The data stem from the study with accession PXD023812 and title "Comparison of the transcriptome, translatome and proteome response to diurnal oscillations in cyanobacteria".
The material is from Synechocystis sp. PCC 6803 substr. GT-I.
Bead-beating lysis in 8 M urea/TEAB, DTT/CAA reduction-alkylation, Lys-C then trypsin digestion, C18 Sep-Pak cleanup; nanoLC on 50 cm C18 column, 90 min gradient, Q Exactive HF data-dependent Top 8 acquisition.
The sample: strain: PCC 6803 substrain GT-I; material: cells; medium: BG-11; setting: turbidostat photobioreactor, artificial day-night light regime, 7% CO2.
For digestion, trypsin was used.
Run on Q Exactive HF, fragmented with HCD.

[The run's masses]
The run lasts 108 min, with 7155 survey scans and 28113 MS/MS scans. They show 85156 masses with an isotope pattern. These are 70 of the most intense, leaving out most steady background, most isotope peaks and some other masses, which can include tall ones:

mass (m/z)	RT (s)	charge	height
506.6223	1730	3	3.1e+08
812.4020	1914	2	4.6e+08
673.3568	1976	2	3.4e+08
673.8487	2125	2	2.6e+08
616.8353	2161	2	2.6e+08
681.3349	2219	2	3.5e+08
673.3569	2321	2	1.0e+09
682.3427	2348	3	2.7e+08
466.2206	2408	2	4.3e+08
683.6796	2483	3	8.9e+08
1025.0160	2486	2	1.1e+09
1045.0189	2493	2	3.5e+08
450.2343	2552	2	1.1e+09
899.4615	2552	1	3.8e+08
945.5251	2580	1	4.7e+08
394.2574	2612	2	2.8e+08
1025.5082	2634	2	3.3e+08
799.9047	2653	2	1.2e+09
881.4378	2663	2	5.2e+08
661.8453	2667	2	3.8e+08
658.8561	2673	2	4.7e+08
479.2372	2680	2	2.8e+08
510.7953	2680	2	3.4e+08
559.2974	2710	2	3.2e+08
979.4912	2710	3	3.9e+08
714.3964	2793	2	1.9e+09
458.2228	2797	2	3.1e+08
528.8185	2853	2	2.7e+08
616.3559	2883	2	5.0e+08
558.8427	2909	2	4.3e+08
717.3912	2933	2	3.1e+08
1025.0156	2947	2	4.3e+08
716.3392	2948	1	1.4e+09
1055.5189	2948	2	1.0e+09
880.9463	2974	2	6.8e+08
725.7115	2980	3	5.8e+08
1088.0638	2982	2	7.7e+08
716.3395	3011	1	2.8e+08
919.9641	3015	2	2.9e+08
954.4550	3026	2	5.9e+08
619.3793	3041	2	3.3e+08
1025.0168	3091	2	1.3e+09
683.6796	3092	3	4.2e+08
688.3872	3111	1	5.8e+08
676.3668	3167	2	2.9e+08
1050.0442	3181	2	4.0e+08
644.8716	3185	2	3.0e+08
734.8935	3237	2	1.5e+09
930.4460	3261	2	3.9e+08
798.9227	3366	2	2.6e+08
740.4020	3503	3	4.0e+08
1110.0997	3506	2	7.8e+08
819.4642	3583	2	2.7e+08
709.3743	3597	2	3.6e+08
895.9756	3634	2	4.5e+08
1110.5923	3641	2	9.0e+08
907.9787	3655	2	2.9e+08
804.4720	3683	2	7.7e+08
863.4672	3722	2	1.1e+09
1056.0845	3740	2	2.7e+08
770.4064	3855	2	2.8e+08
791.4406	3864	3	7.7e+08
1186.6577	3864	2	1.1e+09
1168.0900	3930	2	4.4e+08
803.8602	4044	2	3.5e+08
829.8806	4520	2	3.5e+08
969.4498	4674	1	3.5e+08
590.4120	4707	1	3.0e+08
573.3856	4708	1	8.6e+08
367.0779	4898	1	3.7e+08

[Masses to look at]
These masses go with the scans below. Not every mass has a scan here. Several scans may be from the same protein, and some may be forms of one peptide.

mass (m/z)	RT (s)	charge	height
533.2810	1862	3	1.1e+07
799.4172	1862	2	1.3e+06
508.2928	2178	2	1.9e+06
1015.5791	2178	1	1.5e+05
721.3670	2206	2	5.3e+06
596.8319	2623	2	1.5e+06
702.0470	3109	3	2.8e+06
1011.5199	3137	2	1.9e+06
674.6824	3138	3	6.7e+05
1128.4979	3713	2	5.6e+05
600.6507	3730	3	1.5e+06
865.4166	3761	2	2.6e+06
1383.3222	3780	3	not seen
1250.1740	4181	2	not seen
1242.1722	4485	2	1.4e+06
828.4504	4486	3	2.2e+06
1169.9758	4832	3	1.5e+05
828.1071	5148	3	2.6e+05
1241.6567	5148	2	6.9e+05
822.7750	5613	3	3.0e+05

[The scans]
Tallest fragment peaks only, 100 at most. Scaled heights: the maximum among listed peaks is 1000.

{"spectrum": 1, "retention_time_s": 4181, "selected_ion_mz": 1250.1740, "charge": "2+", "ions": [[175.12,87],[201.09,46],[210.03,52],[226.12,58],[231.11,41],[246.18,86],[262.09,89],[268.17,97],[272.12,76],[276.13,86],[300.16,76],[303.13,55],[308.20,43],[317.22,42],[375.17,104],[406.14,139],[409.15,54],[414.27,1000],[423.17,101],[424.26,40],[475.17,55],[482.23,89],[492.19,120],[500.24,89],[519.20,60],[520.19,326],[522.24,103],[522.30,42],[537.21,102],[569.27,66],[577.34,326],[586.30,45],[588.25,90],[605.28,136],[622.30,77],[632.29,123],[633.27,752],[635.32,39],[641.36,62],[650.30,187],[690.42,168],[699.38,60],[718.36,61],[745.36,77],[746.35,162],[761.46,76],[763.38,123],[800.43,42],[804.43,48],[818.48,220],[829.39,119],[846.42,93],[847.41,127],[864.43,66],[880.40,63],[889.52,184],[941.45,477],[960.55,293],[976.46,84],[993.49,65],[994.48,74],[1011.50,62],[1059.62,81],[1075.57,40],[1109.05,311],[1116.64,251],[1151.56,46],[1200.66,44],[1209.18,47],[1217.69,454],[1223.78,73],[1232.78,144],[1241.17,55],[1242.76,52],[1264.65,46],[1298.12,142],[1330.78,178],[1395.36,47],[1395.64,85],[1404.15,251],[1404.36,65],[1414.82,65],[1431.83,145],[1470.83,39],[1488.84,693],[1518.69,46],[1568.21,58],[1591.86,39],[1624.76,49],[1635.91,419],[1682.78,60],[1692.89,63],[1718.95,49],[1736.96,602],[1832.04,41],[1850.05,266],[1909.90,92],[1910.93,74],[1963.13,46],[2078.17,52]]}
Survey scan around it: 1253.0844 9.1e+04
Best candidate: QFM(ox)NLLTFGTITGVAAGALYPAVK
P(correct): 0.99
Source protein: Cytochrome b6-f complex iron-sulfur subunit 2 (petC2, P26290)
Annotated peaks:
y_2 246.18
int M(ox)N 262.09
int PAV 268.17
b_2 276.13
y_3 317.22
int M(ox)NL 375.17
b_3-NH3 406.14
int FM(ox)N 409.15
y_4 414.27
b_3 423.17
b_4-H2O 519.20
b_4-NH3 520.19
int FM(ox)NL 522.24
b_4 537.21
y_5 577.34
b_5-CH4SO 586.30
a_5 622.30
b_5-H2O 632.29
b_5-NH3 633.27
b_5 650.30
y_6 690.42
b_6-CH4SO 699.38
b_6-H2O 745.36
b_6-NH3 746.35
y_7 761.46
b_6 763.38
b_7-CH4SO 800.43
y_8 818.48
b_7-H2O 846.42
b_7-NH3 847.41
b_7 864.43
y_9 889.52
y_10 960.55
b_8-H2O 993.49
b_8-NH3 994.48
b_8 1011.50
y_11 1059.62
y_12 1116.64
b_10-H2O 1151.56
y_13-NH3 1200.66
y_13 1217.69
precursor-H2O++ 1241.17
b_11-H2O 1264.65
y_14 1330.78
y_15 1431.83
y_16-H2O 1470.83
y_16 1488.84
y_17 1635.91
y_18-H2O 1718.95
y_18 1736.96
y_19-H2O 1832.04
y_19 1850.05
y_20 1963.13

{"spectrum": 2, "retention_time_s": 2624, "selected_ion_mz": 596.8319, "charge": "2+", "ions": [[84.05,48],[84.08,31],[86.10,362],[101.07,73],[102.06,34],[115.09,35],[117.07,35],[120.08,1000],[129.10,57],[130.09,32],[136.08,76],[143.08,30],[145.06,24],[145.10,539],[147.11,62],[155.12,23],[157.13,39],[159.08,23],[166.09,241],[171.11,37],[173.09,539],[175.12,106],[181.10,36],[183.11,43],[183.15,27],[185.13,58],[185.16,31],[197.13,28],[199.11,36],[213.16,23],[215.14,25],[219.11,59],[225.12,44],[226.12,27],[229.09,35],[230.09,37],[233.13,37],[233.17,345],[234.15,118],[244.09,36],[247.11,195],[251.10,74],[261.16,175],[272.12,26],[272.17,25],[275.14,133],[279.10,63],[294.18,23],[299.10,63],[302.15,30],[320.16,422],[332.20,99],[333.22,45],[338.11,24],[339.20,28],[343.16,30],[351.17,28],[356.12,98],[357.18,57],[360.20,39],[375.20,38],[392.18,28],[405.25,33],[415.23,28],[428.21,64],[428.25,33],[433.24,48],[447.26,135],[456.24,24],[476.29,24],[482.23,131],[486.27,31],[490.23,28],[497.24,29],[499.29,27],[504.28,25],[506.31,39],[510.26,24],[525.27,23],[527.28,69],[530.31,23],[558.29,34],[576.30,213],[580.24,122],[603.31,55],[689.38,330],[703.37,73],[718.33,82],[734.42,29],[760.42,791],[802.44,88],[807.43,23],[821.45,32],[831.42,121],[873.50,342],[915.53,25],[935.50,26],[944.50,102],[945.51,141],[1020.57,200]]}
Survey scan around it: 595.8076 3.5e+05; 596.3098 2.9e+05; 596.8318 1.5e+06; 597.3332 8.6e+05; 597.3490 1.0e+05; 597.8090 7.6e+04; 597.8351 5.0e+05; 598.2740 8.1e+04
Best candidate: TAFLAIENVSK
P(correct): 0.99
Source protein: Nitrate transport protein NrtD (nrtD, P73449)
Annotated peaks:
immonium E-H2O 84.05
immonium K-NH3 84.08
immonium L/I 86.10
immonium E 102.06
immonium F 120.08
y_1-H2O 129.10
y_1-NH3 130.09
a_2 145.10
y_1 147.11
int LA-CO 157.13
b_2 173.09
int LA 185.13
int AF 219.11
int FL-CO 233.17
y_2 234.15
int EN 244.09
int FL 261.16
b_3-H2O 302.15
b_3 320.16
int AFL 332.20
y_3 333.22
int ENV 343.16
int IEN 357.18
a_4 405.25
b_4-H2O 415.23
int AIEN 428.21
y_8-H2O++ 428.25
b_4 433.24
y_4 447.26
int IENV 456.24
a_5 476.29
b_5-H2O 486.27
b_5 504.28
y_5-H2O 558.29
y_5 576.30
y_6 689.38
y_7 760.42
y_8 873.50
y_9 1020.57

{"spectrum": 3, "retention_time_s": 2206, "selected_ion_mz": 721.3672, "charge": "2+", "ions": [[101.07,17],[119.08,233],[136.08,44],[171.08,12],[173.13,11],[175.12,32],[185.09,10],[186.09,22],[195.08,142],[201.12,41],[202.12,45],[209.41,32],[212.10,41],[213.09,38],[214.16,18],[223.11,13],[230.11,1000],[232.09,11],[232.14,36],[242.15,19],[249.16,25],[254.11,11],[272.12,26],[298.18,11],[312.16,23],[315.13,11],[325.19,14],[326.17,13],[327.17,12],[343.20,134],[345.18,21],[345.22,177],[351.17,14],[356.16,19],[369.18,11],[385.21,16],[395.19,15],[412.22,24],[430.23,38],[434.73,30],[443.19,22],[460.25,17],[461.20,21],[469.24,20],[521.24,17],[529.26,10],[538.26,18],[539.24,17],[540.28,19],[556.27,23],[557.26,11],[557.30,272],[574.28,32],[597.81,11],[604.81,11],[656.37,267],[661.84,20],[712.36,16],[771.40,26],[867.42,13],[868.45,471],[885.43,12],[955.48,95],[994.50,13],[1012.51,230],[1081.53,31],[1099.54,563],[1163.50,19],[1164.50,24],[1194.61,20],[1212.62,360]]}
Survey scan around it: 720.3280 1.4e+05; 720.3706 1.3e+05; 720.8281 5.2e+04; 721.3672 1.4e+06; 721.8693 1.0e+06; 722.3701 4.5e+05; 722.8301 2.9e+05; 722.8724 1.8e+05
Best candidate: TQISGSPDVPDLGR
P(correct): 0.99
Source protein: Cytochrome b6-f complex iron-sulfur subunit 2 (petC2, P26290)
Annotated peaks:
immonium Q 101.07
int IS-CO 173.13
y_1 175.12
int SP 185.09
int IS 201.12
a_2 202.12
b_2-H2O 212.10
b_2-NH3 213.09
int QI-CO 214.16
b_2 230.11
int SGS 232.09
y_2 232.14
int QI 242.15
int PDV 312.16
b_3-H2O 325.19
b_3-NH3 326.17
b_3 343.20
int ISGS 345.18
y_3 345.22
b_4-H2O 412.22
b_4 430.23
y_8++ 434.73
b_5-H2O 469.24
y_5-NH3 540.28
b_6-H2O 556.27
y_5 557.30
b_6 574.28
y_12-H2O++ 597.81
y_6 656.37
y_13-H2O++ 661.84
precursor-H2O++ 712.36
y_7 771.40
b_9-H2O 867.42
y_8 868.45
b_9 885.43
y_9 955.48
y_10-H2O 994.50
y_10 1012.51
y_11-H2O 1081.53
y_11 1099.54
y_12-H2O 1194.61
y_12 1212.62

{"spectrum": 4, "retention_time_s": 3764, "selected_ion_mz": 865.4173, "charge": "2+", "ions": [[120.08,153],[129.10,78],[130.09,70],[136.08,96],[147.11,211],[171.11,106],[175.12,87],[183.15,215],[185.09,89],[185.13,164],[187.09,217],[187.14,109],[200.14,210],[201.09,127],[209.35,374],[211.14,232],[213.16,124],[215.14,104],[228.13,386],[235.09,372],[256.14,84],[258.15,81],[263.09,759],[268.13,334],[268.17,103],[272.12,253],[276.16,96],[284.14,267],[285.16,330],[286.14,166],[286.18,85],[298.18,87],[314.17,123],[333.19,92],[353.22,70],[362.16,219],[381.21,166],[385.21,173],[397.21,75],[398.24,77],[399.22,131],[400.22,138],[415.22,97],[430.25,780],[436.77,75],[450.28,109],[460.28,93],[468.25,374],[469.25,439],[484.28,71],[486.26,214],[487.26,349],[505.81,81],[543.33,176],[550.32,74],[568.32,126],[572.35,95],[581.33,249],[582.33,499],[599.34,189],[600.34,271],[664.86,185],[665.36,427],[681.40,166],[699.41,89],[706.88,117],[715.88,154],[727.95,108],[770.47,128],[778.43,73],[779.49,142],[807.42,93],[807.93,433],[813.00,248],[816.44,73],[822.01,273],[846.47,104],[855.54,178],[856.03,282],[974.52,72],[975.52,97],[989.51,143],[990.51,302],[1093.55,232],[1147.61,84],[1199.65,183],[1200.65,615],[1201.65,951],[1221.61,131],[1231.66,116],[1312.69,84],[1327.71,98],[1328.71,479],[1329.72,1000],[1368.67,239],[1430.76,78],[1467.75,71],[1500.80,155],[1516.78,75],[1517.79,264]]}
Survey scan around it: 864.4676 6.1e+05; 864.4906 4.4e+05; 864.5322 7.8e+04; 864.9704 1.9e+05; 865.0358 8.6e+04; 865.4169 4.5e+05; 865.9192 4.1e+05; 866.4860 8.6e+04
Best candidate: MMVFQNYC(cam)LLPWK
P(correct): 0.99
Source protein: Nitrate transport protein NrtD (nrtD, P73449)
Annotated peaks:
immonium F 120.08
y_1-H2O 129.10
y_1-NH3 130.09
immonium Y 136.08
y_1 147.11
a_2 235.09
b_2 263.09
y_2 333.19
b_3 362.16
y_3 430.25
y_4 543.33
y_6 816.44
y_8 1093.55
y_9 1221.61
y_10 1368.67
y_11 1467.75

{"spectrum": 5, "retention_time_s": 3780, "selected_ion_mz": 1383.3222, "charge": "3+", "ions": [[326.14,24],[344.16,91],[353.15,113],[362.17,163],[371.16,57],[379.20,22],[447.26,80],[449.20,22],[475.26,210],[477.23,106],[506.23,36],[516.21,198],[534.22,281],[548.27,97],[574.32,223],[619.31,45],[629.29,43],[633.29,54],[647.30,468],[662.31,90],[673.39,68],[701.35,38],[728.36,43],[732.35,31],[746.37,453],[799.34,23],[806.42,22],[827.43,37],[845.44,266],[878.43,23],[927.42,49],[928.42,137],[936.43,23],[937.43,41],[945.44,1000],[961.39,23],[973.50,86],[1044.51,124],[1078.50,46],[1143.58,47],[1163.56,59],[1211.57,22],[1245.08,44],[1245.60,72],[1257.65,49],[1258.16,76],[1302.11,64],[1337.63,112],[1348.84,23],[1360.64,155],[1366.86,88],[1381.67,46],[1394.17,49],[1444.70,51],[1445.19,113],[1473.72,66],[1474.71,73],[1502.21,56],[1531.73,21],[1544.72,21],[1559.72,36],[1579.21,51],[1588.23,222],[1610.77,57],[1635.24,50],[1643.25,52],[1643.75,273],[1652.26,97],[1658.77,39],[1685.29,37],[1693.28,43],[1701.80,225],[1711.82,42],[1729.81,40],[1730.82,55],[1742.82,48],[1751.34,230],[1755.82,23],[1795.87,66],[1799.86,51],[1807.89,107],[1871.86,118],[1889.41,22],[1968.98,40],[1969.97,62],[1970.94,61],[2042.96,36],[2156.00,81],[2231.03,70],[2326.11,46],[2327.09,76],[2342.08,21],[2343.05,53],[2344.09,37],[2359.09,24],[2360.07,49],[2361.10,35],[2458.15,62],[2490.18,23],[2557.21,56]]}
Best candidate: GDPTYIVVQGDDTIANYGINAVC(cam)THLGC(cam)VVPWNASENK
P(correct): 0.99
Source protein: Cytochrome b6-f complex iron-sulfur subunit 2 (petC2, P26290)
Annotated peaks:
int PTY-H2O 344.16
b_4-H2O 353.15
int PTY 362.17
b_4 371.16
int PTYI 475.26
y_4 477.23
a_5 506.23
b_5-H2O 516.21
b_5 534.22
y_5 548.27
int PTYIV 574.32
a_6 619.31
b_6-H2O 629.29
b_6 647.30
y_6 662.31
int PTYIVV 673.39
b_7-H2O 728.36
b_7 746.37
b_8-H2O 827.43
b_8 845.44
y_8-NH3 928.42
y_16++ 936.43
y_8 945.44
b_9 973.50
y_9 1044.51
y_19++ 1078.50
y_10 1143.58
y_21++ 1163.56
y_22++ 1245.08
y_23++ 1302.11
y_24++ 1337.63
y_12 1360.64
y_25++ 1394.17
y_26++ 1444.70
y_26++ isotope 1445.19
y_13 1473.72
b_14 1474.71
y_27++ 1502.21
y_28++ 1559.72
y_29-H2O++ 1579.21
y_29++ 1588.23
y_14 1610.77
y_30-H2O++ 1643.25
y_30-NH3++ 1643.75
y_30++ 1652.26
y_31-NH3++ 1693.28
y_31++ 1701.80
y_15 1711.82
y_32-NH3++ 1742.82
y_32++ 1751.34
y_33++ 1807.89
y_16 1871.86
y_34++ 1889.41
y_17 1970.94
y_19 2156.00
y_21 2326.11

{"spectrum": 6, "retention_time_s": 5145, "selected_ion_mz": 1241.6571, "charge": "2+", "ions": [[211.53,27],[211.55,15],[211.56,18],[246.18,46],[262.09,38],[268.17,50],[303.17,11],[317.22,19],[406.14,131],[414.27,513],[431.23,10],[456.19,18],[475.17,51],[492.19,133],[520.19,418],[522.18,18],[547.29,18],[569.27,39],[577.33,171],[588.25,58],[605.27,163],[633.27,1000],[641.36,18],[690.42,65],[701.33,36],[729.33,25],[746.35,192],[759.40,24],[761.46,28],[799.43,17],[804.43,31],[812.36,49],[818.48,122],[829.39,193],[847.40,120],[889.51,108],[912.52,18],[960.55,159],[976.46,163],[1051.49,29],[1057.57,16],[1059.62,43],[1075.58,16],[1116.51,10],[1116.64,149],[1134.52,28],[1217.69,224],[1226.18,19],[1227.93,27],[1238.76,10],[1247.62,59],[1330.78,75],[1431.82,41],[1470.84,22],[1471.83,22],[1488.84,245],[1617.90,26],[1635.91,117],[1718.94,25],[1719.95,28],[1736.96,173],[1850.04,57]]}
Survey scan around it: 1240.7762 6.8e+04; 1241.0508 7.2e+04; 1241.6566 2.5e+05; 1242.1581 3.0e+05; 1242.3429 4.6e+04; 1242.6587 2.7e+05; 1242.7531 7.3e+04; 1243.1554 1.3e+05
Compared with scan 1, this peptide measures about 17.03 Da lighter. Recurring here: that scan's y_12, y_13, y_14, y_15, y_16, y_17, y_18 and y_19. Shifted by that mass: scan 1's b_3 to 406.14, b_4 to 520.19, b_5 to 633.27, b_6 to 746.35, b_7 to 847.40.
Best candidate: (pyro)-QFM(ox)NLLTFGTITGVAAGALYPAVK
P(correct): 0.99
Source protein: Cytochrome b6-f complex iron-sulfur subunit 2 (petC2, P26290)
Annotated peaks:
y_2 246.18
int M(ox)N 262.09
int PAV 268.17
y_3 317.22
b_3 406.14
y_4 414.27
int YPAV 431.23
b_4-CH4SO 456.19
a_4 492.19
b_4 520.19
b_5-CH4SO 569.27
y_5 577.33
a_5 605.27
b_5 633.27
y_6 690.42
b_6-NH3 729.33
b_6 746.35
y_7 761.46
y_8 818.48
b_7-H2O 829.39
b_7 847.40
y_9 889.51
y_10 960.55
b_8-H2O 976.46
b_9 1051.49
y_11 1059.62
y_12 1116.64
b_10-H2O 1134.52
y_13 1217.69
b_11-H2O 1247.62
y_14 1330.78
y_15 1431.82
y_16-H2O 1470.84
y_16-H2O isotope 1471.83
y_16 1488.84
y_17-H2O 1617.90
y_17 1635.91
y_18-H2O 1718.94
y_18-NH3 1719.95
y_18 1736.96
y_19 1850.04

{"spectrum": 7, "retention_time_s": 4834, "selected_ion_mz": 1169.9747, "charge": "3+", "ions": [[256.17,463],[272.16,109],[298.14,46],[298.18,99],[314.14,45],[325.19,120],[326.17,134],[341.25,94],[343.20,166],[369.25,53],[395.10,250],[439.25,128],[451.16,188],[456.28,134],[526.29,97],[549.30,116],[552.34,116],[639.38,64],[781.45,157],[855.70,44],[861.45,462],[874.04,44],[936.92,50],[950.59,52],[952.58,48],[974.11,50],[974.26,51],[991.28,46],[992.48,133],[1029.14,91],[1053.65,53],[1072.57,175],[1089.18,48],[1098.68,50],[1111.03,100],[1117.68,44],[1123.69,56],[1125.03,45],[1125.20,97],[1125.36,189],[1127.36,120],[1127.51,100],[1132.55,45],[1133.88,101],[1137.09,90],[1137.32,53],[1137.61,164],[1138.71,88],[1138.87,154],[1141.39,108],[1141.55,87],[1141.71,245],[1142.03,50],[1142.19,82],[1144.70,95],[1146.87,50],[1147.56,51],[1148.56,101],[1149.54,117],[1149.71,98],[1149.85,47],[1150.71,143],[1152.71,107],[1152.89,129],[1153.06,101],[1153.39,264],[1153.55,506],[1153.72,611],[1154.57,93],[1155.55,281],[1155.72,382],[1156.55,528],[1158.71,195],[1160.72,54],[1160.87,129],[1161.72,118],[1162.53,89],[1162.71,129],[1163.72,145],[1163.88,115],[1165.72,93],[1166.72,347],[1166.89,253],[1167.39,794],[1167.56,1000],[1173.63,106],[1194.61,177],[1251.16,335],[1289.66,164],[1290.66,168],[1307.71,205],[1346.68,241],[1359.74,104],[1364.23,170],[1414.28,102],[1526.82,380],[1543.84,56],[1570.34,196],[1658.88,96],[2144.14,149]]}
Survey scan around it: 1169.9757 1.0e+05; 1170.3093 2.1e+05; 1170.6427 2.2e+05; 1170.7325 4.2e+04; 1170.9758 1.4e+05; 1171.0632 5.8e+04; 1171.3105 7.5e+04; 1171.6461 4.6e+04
Best candidate: ALAISPEVLILDEPFGALDAITKEELQEELLK
P(correct): 0.90
Source protein: Nitrate transport protein NrtD (nrtD, P73449)
Annotated peaks:
b_3 256.17
a_4 341.25
b_4 369.25
b_5 456.28
b_8 781.45
y_19++ 1072.57
y_20++ 1137.09
y_21++ 1194.61
y_22++ 1251.16
y_23++ 1307.71
y_11 1359.74
y_24++ 1364.23
y_27++ 1526.82
y_13 1543.84
y_28++ 1570.34
y_14 1658.88
y_19 2144.14

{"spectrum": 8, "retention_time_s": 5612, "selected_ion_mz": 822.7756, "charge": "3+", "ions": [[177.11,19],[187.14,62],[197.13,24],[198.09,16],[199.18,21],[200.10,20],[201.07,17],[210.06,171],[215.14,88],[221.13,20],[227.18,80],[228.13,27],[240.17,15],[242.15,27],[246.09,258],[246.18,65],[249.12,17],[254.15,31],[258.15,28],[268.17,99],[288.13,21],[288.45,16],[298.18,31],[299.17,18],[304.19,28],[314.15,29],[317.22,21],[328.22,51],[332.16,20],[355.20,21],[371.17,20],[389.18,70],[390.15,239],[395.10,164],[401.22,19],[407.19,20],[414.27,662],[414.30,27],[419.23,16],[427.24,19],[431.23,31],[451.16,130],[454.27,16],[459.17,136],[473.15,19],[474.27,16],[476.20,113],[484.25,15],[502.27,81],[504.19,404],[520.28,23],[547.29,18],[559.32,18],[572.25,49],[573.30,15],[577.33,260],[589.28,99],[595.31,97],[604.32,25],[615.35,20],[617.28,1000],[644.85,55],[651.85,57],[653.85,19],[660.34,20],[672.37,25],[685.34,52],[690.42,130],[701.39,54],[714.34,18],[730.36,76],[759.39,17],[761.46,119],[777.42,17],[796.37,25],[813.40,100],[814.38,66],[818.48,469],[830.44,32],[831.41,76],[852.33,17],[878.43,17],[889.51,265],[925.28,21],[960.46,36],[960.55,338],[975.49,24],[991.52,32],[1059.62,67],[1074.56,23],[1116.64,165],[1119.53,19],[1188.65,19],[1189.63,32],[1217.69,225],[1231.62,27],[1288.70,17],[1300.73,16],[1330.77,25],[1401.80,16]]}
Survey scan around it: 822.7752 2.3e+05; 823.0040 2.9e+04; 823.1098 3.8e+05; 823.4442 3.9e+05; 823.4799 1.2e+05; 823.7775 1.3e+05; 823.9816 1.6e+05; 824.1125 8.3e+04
Compared with scan 6, the neutral mass is about 15.99 Da lighter. The peaks in common include scan 6's y_7, y_8, y_9, y_10, y_11, y_12, y_13 and y_14. Moved by the same mass: scan 6's b_3 to 390.15, b_4 to 504.19, b_5 to 617.28, b_6 to 730.36, b_7 to 831.41.
Best candidate: (pyro)-QFMNLLTFGTITGVAAGALYPAVK
P(correct): 0.99
Source protein: Cytochrome b6-f complex iron-sulfur subunit 2 (petC2, P26290)
Annotated peaks:
int LT-CO 187.14
int LT-H2O 197.13
int LL-CO 199.18
int AAG 200.10
int LT 215.14
int TF-CO 221.13
int LL 227.18
int NL 228.13
int VAA 242.15
int MN 246.09
y_2 246.18
int TF 249.12
int TGV 258.15
int PAV 268.17
int GVAA 299.17
y_3 317.22
int LLT 328.22
int YPA 332.16
b_3 390.15
int TFGT 407.19
y_4 414.27
int LTFG 419.23
int YPAV 431.23
a_4 476.20
b_4 504.19
y_5 577.33
a_5 589.28
b_5 617.28
y_6 690.42
b_6 730.36
y_7 761.46
b_7-H2O 813.40
b_7-NH3 814.38
y_8 818.48
b_7 831.41
y_9 889.51
b_8-H2O 960.46
y_10 960.55
y_11 1059.62
y_12 1116.64
b_10-NH3 1119.53
y_13 1217.69
b_11-H2O 1231.62
y_14 1330.77

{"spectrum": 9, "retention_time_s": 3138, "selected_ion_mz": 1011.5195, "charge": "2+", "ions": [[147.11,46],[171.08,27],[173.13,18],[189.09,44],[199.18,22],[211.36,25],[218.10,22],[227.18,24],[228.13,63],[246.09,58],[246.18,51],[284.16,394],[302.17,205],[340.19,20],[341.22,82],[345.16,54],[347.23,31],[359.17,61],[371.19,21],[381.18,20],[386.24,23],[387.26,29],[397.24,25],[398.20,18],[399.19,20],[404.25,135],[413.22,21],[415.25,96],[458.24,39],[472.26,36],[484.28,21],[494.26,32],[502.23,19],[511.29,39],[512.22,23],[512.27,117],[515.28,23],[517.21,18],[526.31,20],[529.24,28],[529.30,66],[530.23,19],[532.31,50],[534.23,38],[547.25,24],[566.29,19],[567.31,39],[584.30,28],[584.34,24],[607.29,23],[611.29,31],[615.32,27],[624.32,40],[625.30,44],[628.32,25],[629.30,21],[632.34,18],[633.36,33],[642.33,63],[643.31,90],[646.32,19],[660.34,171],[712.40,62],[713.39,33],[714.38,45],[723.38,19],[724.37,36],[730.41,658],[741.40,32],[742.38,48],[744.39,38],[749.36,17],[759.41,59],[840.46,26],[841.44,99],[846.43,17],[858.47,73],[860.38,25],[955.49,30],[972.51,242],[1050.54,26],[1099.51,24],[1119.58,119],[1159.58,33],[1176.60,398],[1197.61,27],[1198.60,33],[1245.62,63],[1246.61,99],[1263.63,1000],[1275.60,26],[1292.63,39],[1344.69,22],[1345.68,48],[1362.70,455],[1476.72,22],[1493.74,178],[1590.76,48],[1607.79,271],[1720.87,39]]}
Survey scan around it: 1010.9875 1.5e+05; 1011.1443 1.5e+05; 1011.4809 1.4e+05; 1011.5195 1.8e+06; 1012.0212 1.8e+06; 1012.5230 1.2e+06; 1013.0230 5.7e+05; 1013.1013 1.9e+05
Best candidate: STLLNMVSGFNQPTQGTVK
P(correct): 0.99
Source protein: Nitrate transport protein NrtD (nrtD, P73449)
Annotated peaks:
y_1 147.11
b_2-H2O 171.08
b_2 189.09
int LL-CO 199.18
int NM-CO 218.10
int LL 227.18
int LN 228.13
int NM 246.09
y_2 246.18
b_3-H2O 284.16
b_3 302.17
int LLN 341.22
int NMV 345.16
y_3 347.23
int LNM 359.17
y_4-H2O 386.24
a_4 387.26
b_4-H2O 397.24
y_4 404.25
b_4 415.25
int LNMV 458.24
int LLNM 472.26
b_5-H2O 511.29
b_5-NH3 512.27
y_5-NH3 515.28
b_5 529.30
y_5 532.31
y_6 633.36
b_6-H2O 642.33
b_6-NH3 643.31
b_6 660.34
y_7-H2O 712.40
y_7 730.41
b_7-H2O 741.40
b_7-NH3 742.38
b_7 759.41
y_8-H2O 840.46
y_8-NH3 841.44
b_8 846.43
y_8 858.47
y_9-NH3 955.49
y_9 972.51
b_10 1050.54
y_10 1119.58
y_11-NH3 1159.58
y_11 1176.60
y_12-H2O 1245.62
y_12-NH3 1246.61
y_12 1263.63
b_12-NH3 1275.60
b_12 1292.63
y_13-H2O 1344.69
y_13-NH3 1345.68
y_13 1362.70
y_14-NH3 1476.72
y_14 1493.74
y_15-NH3 1590.76
y_15 1607.79
y_16 1720.87

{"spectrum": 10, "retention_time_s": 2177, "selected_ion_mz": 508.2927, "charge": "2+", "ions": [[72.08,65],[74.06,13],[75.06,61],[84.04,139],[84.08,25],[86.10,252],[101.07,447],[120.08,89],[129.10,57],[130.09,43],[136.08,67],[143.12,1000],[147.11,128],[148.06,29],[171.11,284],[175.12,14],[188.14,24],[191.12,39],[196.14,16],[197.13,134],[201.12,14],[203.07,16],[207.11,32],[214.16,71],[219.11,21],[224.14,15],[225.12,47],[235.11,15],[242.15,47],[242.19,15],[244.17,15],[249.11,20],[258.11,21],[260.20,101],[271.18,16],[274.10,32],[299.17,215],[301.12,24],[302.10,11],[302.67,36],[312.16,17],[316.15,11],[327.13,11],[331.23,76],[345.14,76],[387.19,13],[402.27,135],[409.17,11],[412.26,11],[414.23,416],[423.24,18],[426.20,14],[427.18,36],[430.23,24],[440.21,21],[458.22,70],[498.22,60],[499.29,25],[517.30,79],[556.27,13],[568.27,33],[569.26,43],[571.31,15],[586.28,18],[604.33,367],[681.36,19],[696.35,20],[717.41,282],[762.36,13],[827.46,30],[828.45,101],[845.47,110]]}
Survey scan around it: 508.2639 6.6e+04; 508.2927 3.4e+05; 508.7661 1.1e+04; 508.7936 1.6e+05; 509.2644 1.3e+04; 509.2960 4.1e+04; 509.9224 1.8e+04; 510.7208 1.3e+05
Best candidate: GIQLSDAALK
P(correct): 0.99
Source protein: Uncharacterized protein slr1417 (slr1417, P72731)
Annotated peaks:
immonium Q-NH3 84.04
immonium K-NH3 84.08
immonium L/I 86.10
immonium Q 101.07
y_1-H2O 129.10
y_1-NH3 130.09
a_2 143.12
y_1 147.11
b_2 171.11
int LS 201.12
int SD 203.07
int IQ-CO 214.16
int IQ 242.15
y_2-H2O 242.19
int DAA 258.11
y_2 260.20
a_3 271.18
int SDA 274.10
b_3 299.17
y_6++ 302.67
int LSD 316.15
y_3 331.23
int SDAA 345.14
int LSDA 387.19
y_4 402.27
b_4 412.26
y_8-H2O++ 414.23
y_8++ 423.24
b_5 499.29
y_5 517.30
y_6 604.33
y_7 717.41
y_8-H2O 827.46
y_8-NH3 828.45
y_8 845.47

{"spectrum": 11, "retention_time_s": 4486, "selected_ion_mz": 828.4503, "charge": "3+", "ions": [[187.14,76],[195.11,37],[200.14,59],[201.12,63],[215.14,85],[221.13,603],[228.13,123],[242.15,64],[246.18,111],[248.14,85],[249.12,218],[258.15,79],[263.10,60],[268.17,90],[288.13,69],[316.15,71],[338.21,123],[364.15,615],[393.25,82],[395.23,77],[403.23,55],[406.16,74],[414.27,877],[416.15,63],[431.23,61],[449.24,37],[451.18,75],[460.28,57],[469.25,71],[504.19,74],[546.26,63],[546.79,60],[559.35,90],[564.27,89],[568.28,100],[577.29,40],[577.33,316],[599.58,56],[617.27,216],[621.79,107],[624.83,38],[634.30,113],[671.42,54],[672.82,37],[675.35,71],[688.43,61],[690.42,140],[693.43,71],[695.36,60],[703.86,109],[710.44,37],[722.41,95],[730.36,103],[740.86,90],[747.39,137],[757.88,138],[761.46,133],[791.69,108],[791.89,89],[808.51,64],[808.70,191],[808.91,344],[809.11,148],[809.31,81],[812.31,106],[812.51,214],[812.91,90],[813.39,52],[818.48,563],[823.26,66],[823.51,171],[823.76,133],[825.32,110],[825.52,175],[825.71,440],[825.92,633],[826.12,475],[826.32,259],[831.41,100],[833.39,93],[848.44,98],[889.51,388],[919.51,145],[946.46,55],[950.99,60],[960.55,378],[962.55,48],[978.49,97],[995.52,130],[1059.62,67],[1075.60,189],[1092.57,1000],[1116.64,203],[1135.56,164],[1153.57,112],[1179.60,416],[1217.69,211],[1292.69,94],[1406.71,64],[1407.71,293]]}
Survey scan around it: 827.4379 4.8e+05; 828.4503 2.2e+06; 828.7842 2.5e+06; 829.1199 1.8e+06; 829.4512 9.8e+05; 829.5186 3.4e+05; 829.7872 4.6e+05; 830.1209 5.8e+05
Relative to scan 1, this peptide measures about 16.00 Da lighter. The peaks in common include scan 1's y_6, y_7, y_8, y_9, y_10, y_11, y_12 and y_13. Moved by the same mass: scan 1's b_5 to 634.30, b_6 to 747.39, b_7 to 848.44.
Best candidate: QFMNLLTFGTITGVAAGALYPAVK
P(correct): 0.99
Source protein: Cytochrome b6-f complex iron-sulfur subunit 2 (petC2, P26290)
Annotated peaks:
int GVA 228.13
int VAA 242.15
y_2 246.18
a_2 248.14
int TGV 258.15
int PAV 268.17
y_4 414.27
int YPAV 431.23
b_4-NH3 504.19
y_5 577.33
b_5-NH3 617.27
b_5 634.30
y_6 690.42
b_6-NH3 730.36
b_6 747.39
y_7 761.46
y_8 818.48
b_7-NH3 831.41
b_7 848.44
y_9 889.51
y_10 960.55
y_11 1059.62
y_12 1116.64
b_10-H2O 1135.56
b_10 1153.57
y_13 1217.69
b_13-H2O 1406.71

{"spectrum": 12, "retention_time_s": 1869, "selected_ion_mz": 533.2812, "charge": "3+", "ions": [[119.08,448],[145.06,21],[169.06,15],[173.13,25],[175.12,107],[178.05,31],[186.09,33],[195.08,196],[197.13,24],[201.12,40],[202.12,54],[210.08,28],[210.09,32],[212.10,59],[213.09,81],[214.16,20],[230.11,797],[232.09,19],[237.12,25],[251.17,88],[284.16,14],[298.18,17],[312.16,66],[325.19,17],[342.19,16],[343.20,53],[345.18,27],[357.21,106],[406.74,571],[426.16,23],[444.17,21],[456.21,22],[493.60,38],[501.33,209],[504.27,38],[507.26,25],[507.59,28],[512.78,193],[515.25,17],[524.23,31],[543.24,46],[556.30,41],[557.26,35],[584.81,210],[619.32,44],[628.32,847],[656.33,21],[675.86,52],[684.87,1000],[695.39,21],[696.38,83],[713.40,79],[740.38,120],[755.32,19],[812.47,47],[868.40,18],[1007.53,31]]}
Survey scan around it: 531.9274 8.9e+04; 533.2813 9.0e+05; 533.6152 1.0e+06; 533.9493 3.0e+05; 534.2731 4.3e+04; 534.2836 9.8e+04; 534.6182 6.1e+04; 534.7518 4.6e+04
Against scan 3, this peptide measures about 156.10 Da heavier. The peaks in common include that scan's b_2, b_3 and y_1. Shifted by that mass, divided by the ion's charge: that scan's y_3 to 501.33 (y_4 here), y_5 to 713.40 (y_6 here), y_6 to 812.47 (y_7 here), y_8++ to 512.78 (y_9++ here).
Best candidate: TQISGSPDVPDLGRR
P(correct): 0.99
Source protein: Cytochrome b6-f complex iron-sulfur subunit 2 (petC2, P26290)
Annotated peaks:
int SG 145.06
int IS-CO 173.13
y_1 175.12
int VP 197.13
int IS 201.12
a_2 202.12
b_2-H2O 212.10
b_2-NH3 213.09
b_2 230.11
int SGS 232.09
y_4++ 251.17
int PDV 312.16
b_3-H2O 325.19
b_3 343.20
int ISGS 345.18
y_6++ 357.21
y_7++ 406.74
y_4 501.33
y_9-NH3++ 504.27
y_9++ 512.78
int PDVPD 524.23
y_10++ 556.30
b_6-NH3 557.26
y_11++ 584.81
y_12-H2O++ 619.32
y_12++ 628.32
y_13-H2O++ 675.86
y_13++ 684.87
y_6-H2O 695.39
y_6-NH3 696.38
y_6 713.40
y_14-NH3++ 740.38
y_7 812.47
b_9-NH3 868.40
y_9-NH3 1007.53

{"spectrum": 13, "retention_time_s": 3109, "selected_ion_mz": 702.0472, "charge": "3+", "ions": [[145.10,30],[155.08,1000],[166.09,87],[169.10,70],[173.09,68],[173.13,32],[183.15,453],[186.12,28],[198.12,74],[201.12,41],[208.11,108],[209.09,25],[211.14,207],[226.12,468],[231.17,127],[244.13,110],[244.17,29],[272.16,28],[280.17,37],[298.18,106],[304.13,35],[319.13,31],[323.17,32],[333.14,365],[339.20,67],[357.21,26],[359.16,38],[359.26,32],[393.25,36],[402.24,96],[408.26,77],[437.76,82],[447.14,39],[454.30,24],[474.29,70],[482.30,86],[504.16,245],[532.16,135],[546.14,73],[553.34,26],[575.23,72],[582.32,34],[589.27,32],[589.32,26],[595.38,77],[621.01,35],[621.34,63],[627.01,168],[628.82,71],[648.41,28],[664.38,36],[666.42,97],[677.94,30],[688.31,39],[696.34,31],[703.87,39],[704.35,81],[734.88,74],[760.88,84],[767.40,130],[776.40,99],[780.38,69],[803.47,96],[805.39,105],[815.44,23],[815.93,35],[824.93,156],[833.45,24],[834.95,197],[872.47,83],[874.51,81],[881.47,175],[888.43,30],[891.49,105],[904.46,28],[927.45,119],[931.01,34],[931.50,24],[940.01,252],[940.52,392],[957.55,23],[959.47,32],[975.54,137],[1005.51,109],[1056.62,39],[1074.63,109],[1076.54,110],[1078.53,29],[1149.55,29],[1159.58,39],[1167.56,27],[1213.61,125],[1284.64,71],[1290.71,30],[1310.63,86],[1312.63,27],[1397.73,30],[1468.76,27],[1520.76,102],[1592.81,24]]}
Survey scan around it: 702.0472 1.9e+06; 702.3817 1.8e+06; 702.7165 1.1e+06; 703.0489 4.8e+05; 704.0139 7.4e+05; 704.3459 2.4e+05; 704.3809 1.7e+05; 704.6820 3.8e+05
Best candidate: GPAPLSLALAHATVTDDDKLV
P(correct): 0.99
Source protein: Cytochrome b6-f complex iron-sulfur subunit 2 (petC2, P26290)
Annotated peaks:
b_2 155.08
a_3 198.12
b_3-H2O 208.11
b_3 226.12
y_2 231.17
int SLA 272.16
int PLS-H2O 280.17
int PLS 298.18
b_4 323.17
int DKL 357.21
int DDK 359.16
y_3 359.26
int TDDD 447.14
y_4 474.29
int PLSLA 482.30
y_5 589.32
int PLSLAL 595.38
y_18+++ 627.01
y_6 704.35
y_14++ 734.88
y_7 805.39
b_17++ 815.93
y_16++ 834.95
y_17++ 891.49
y_8 904.46
y_18-H2O++ 931.01
y_18-NH3++ 931.50
y_18++ 940.01
y_18++ isotope 940.52
y_19++ 975.54
y_9 1005.51
y_10 1076.54
y_11 1213.61
y_12 1284.64
y_13 1397.73
y_14 1468.76

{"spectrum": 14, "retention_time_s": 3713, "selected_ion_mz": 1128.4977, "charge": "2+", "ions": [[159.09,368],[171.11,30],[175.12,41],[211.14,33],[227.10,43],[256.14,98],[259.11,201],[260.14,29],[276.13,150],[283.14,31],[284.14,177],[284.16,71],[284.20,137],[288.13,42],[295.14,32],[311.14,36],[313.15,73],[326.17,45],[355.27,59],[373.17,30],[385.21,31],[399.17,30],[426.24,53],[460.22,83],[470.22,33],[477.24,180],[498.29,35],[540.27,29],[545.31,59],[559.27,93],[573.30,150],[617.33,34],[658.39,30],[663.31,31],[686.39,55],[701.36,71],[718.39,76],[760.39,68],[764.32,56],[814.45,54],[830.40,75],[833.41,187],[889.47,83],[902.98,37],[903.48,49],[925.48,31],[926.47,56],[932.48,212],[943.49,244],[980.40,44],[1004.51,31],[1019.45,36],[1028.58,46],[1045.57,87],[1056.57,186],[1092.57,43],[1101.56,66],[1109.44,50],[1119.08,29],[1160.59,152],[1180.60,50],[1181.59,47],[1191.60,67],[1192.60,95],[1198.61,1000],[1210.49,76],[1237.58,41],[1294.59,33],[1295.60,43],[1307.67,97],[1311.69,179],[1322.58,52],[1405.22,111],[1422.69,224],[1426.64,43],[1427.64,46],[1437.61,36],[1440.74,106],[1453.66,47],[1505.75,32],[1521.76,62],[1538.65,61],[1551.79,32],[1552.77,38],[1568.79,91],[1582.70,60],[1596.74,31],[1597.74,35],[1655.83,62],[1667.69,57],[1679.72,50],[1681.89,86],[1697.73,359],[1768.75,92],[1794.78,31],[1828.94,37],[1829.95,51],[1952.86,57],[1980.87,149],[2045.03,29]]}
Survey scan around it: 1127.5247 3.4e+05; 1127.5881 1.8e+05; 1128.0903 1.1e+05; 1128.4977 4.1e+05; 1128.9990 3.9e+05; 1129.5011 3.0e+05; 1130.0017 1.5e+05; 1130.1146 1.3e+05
Best candidate: LSTWTETDFRTDEDPWWA
P(correct): 0.99
Source protein: Cytochrome b6-f complex iron-sulfur subunit 2 (petC2, P26290)
Annotated peaks:
immonium W 159.09
y_2 276.13
b_3-H2O 284.16
int DPW 399.17
int PWW 470.22
y_4 559.27
b_10 1237.58
y_10 1322.58
y_11 1437.61
b_12 1453.66
y_12 1538.65
b_13 1582.70
y_13 1667.69
b_14-H2O 1679.72
b_14 1697.73
y_14 1768.75
b_15 1794.78
a_16 1952.86
b_16 1980.87

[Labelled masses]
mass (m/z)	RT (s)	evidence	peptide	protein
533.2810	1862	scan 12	TQISGSPDVPDLGRR	petC2
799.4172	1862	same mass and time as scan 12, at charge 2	TQISGSPDVPDLGRR	petC2
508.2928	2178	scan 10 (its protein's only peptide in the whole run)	GIQLSDAALK	slr1417 (rests on one peptide)
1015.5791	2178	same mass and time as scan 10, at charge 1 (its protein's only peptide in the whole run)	GIQLSDAALK	slr1417 (rests on one peptide)
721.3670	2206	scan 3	TQISGSPDVPDLGR	petC2
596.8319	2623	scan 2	TAFLAIENVSK	nrtD
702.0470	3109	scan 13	GPAPLSLALAHATVTDDDKLV	petC2
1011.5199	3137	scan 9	STLLNMVSGFNQPTQGTVK	nrtD
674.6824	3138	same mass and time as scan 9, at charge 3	STLLNMVSGFNQPTQGTVK	nrtD
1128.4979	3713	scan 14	LSTWTETDFRTDEDPWWA	petC2
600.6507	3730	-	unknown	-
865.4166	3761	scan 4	MMVFQNYC(cam)LLPWK	nrtD
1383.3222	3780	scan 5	GDPTYIVVQGDDTIANYGINAVC(cam)THLGC(cam)VVPWNASENK	petC2
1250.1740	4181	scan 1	QFM(ox)NLLTFGTITGVAAGALYPAVK	petC2
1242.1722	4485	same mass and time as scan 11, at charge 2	QFMNLLTFGTITGVAAGALYPAVK	petC2
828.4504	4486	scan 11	QFMNLLTFGTITGVAAGALYPAVK	petC2
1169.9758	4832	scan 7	ALAISPEVLILDEPFGALDAITKEELQEELLK	nrtD
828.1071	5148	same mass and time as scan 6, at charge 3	(pyro)-QFM(ox)NLLTFGTITGVAAGALYPAVK	petC2
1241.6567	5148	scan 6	(pyro)-QFM(ox)NLLTFGTITGVAAGALYPAVK	petC2
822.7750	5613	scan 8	(pyro)-QFMNLLTFGTITGVAAGALYPAVK	petC2

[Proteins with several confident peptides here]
- Scans 1, 3, 5, 6, 8, 11, 12, 13 and 14: 6 peptides of Cytochrome b6-f complex iron-sulfur subunit 2 (petC2, P26290). These scans cover residues 2-40, 86-123 and 142-180 of its 180 residues.
- Scans 2, 4, 7 and 9: 4 peptides of Nitrate transport protein NrtD (nrtD, P73449). These scans cover residues 16-26, 62-80, 94-106 and 165-196 of its 332 residues.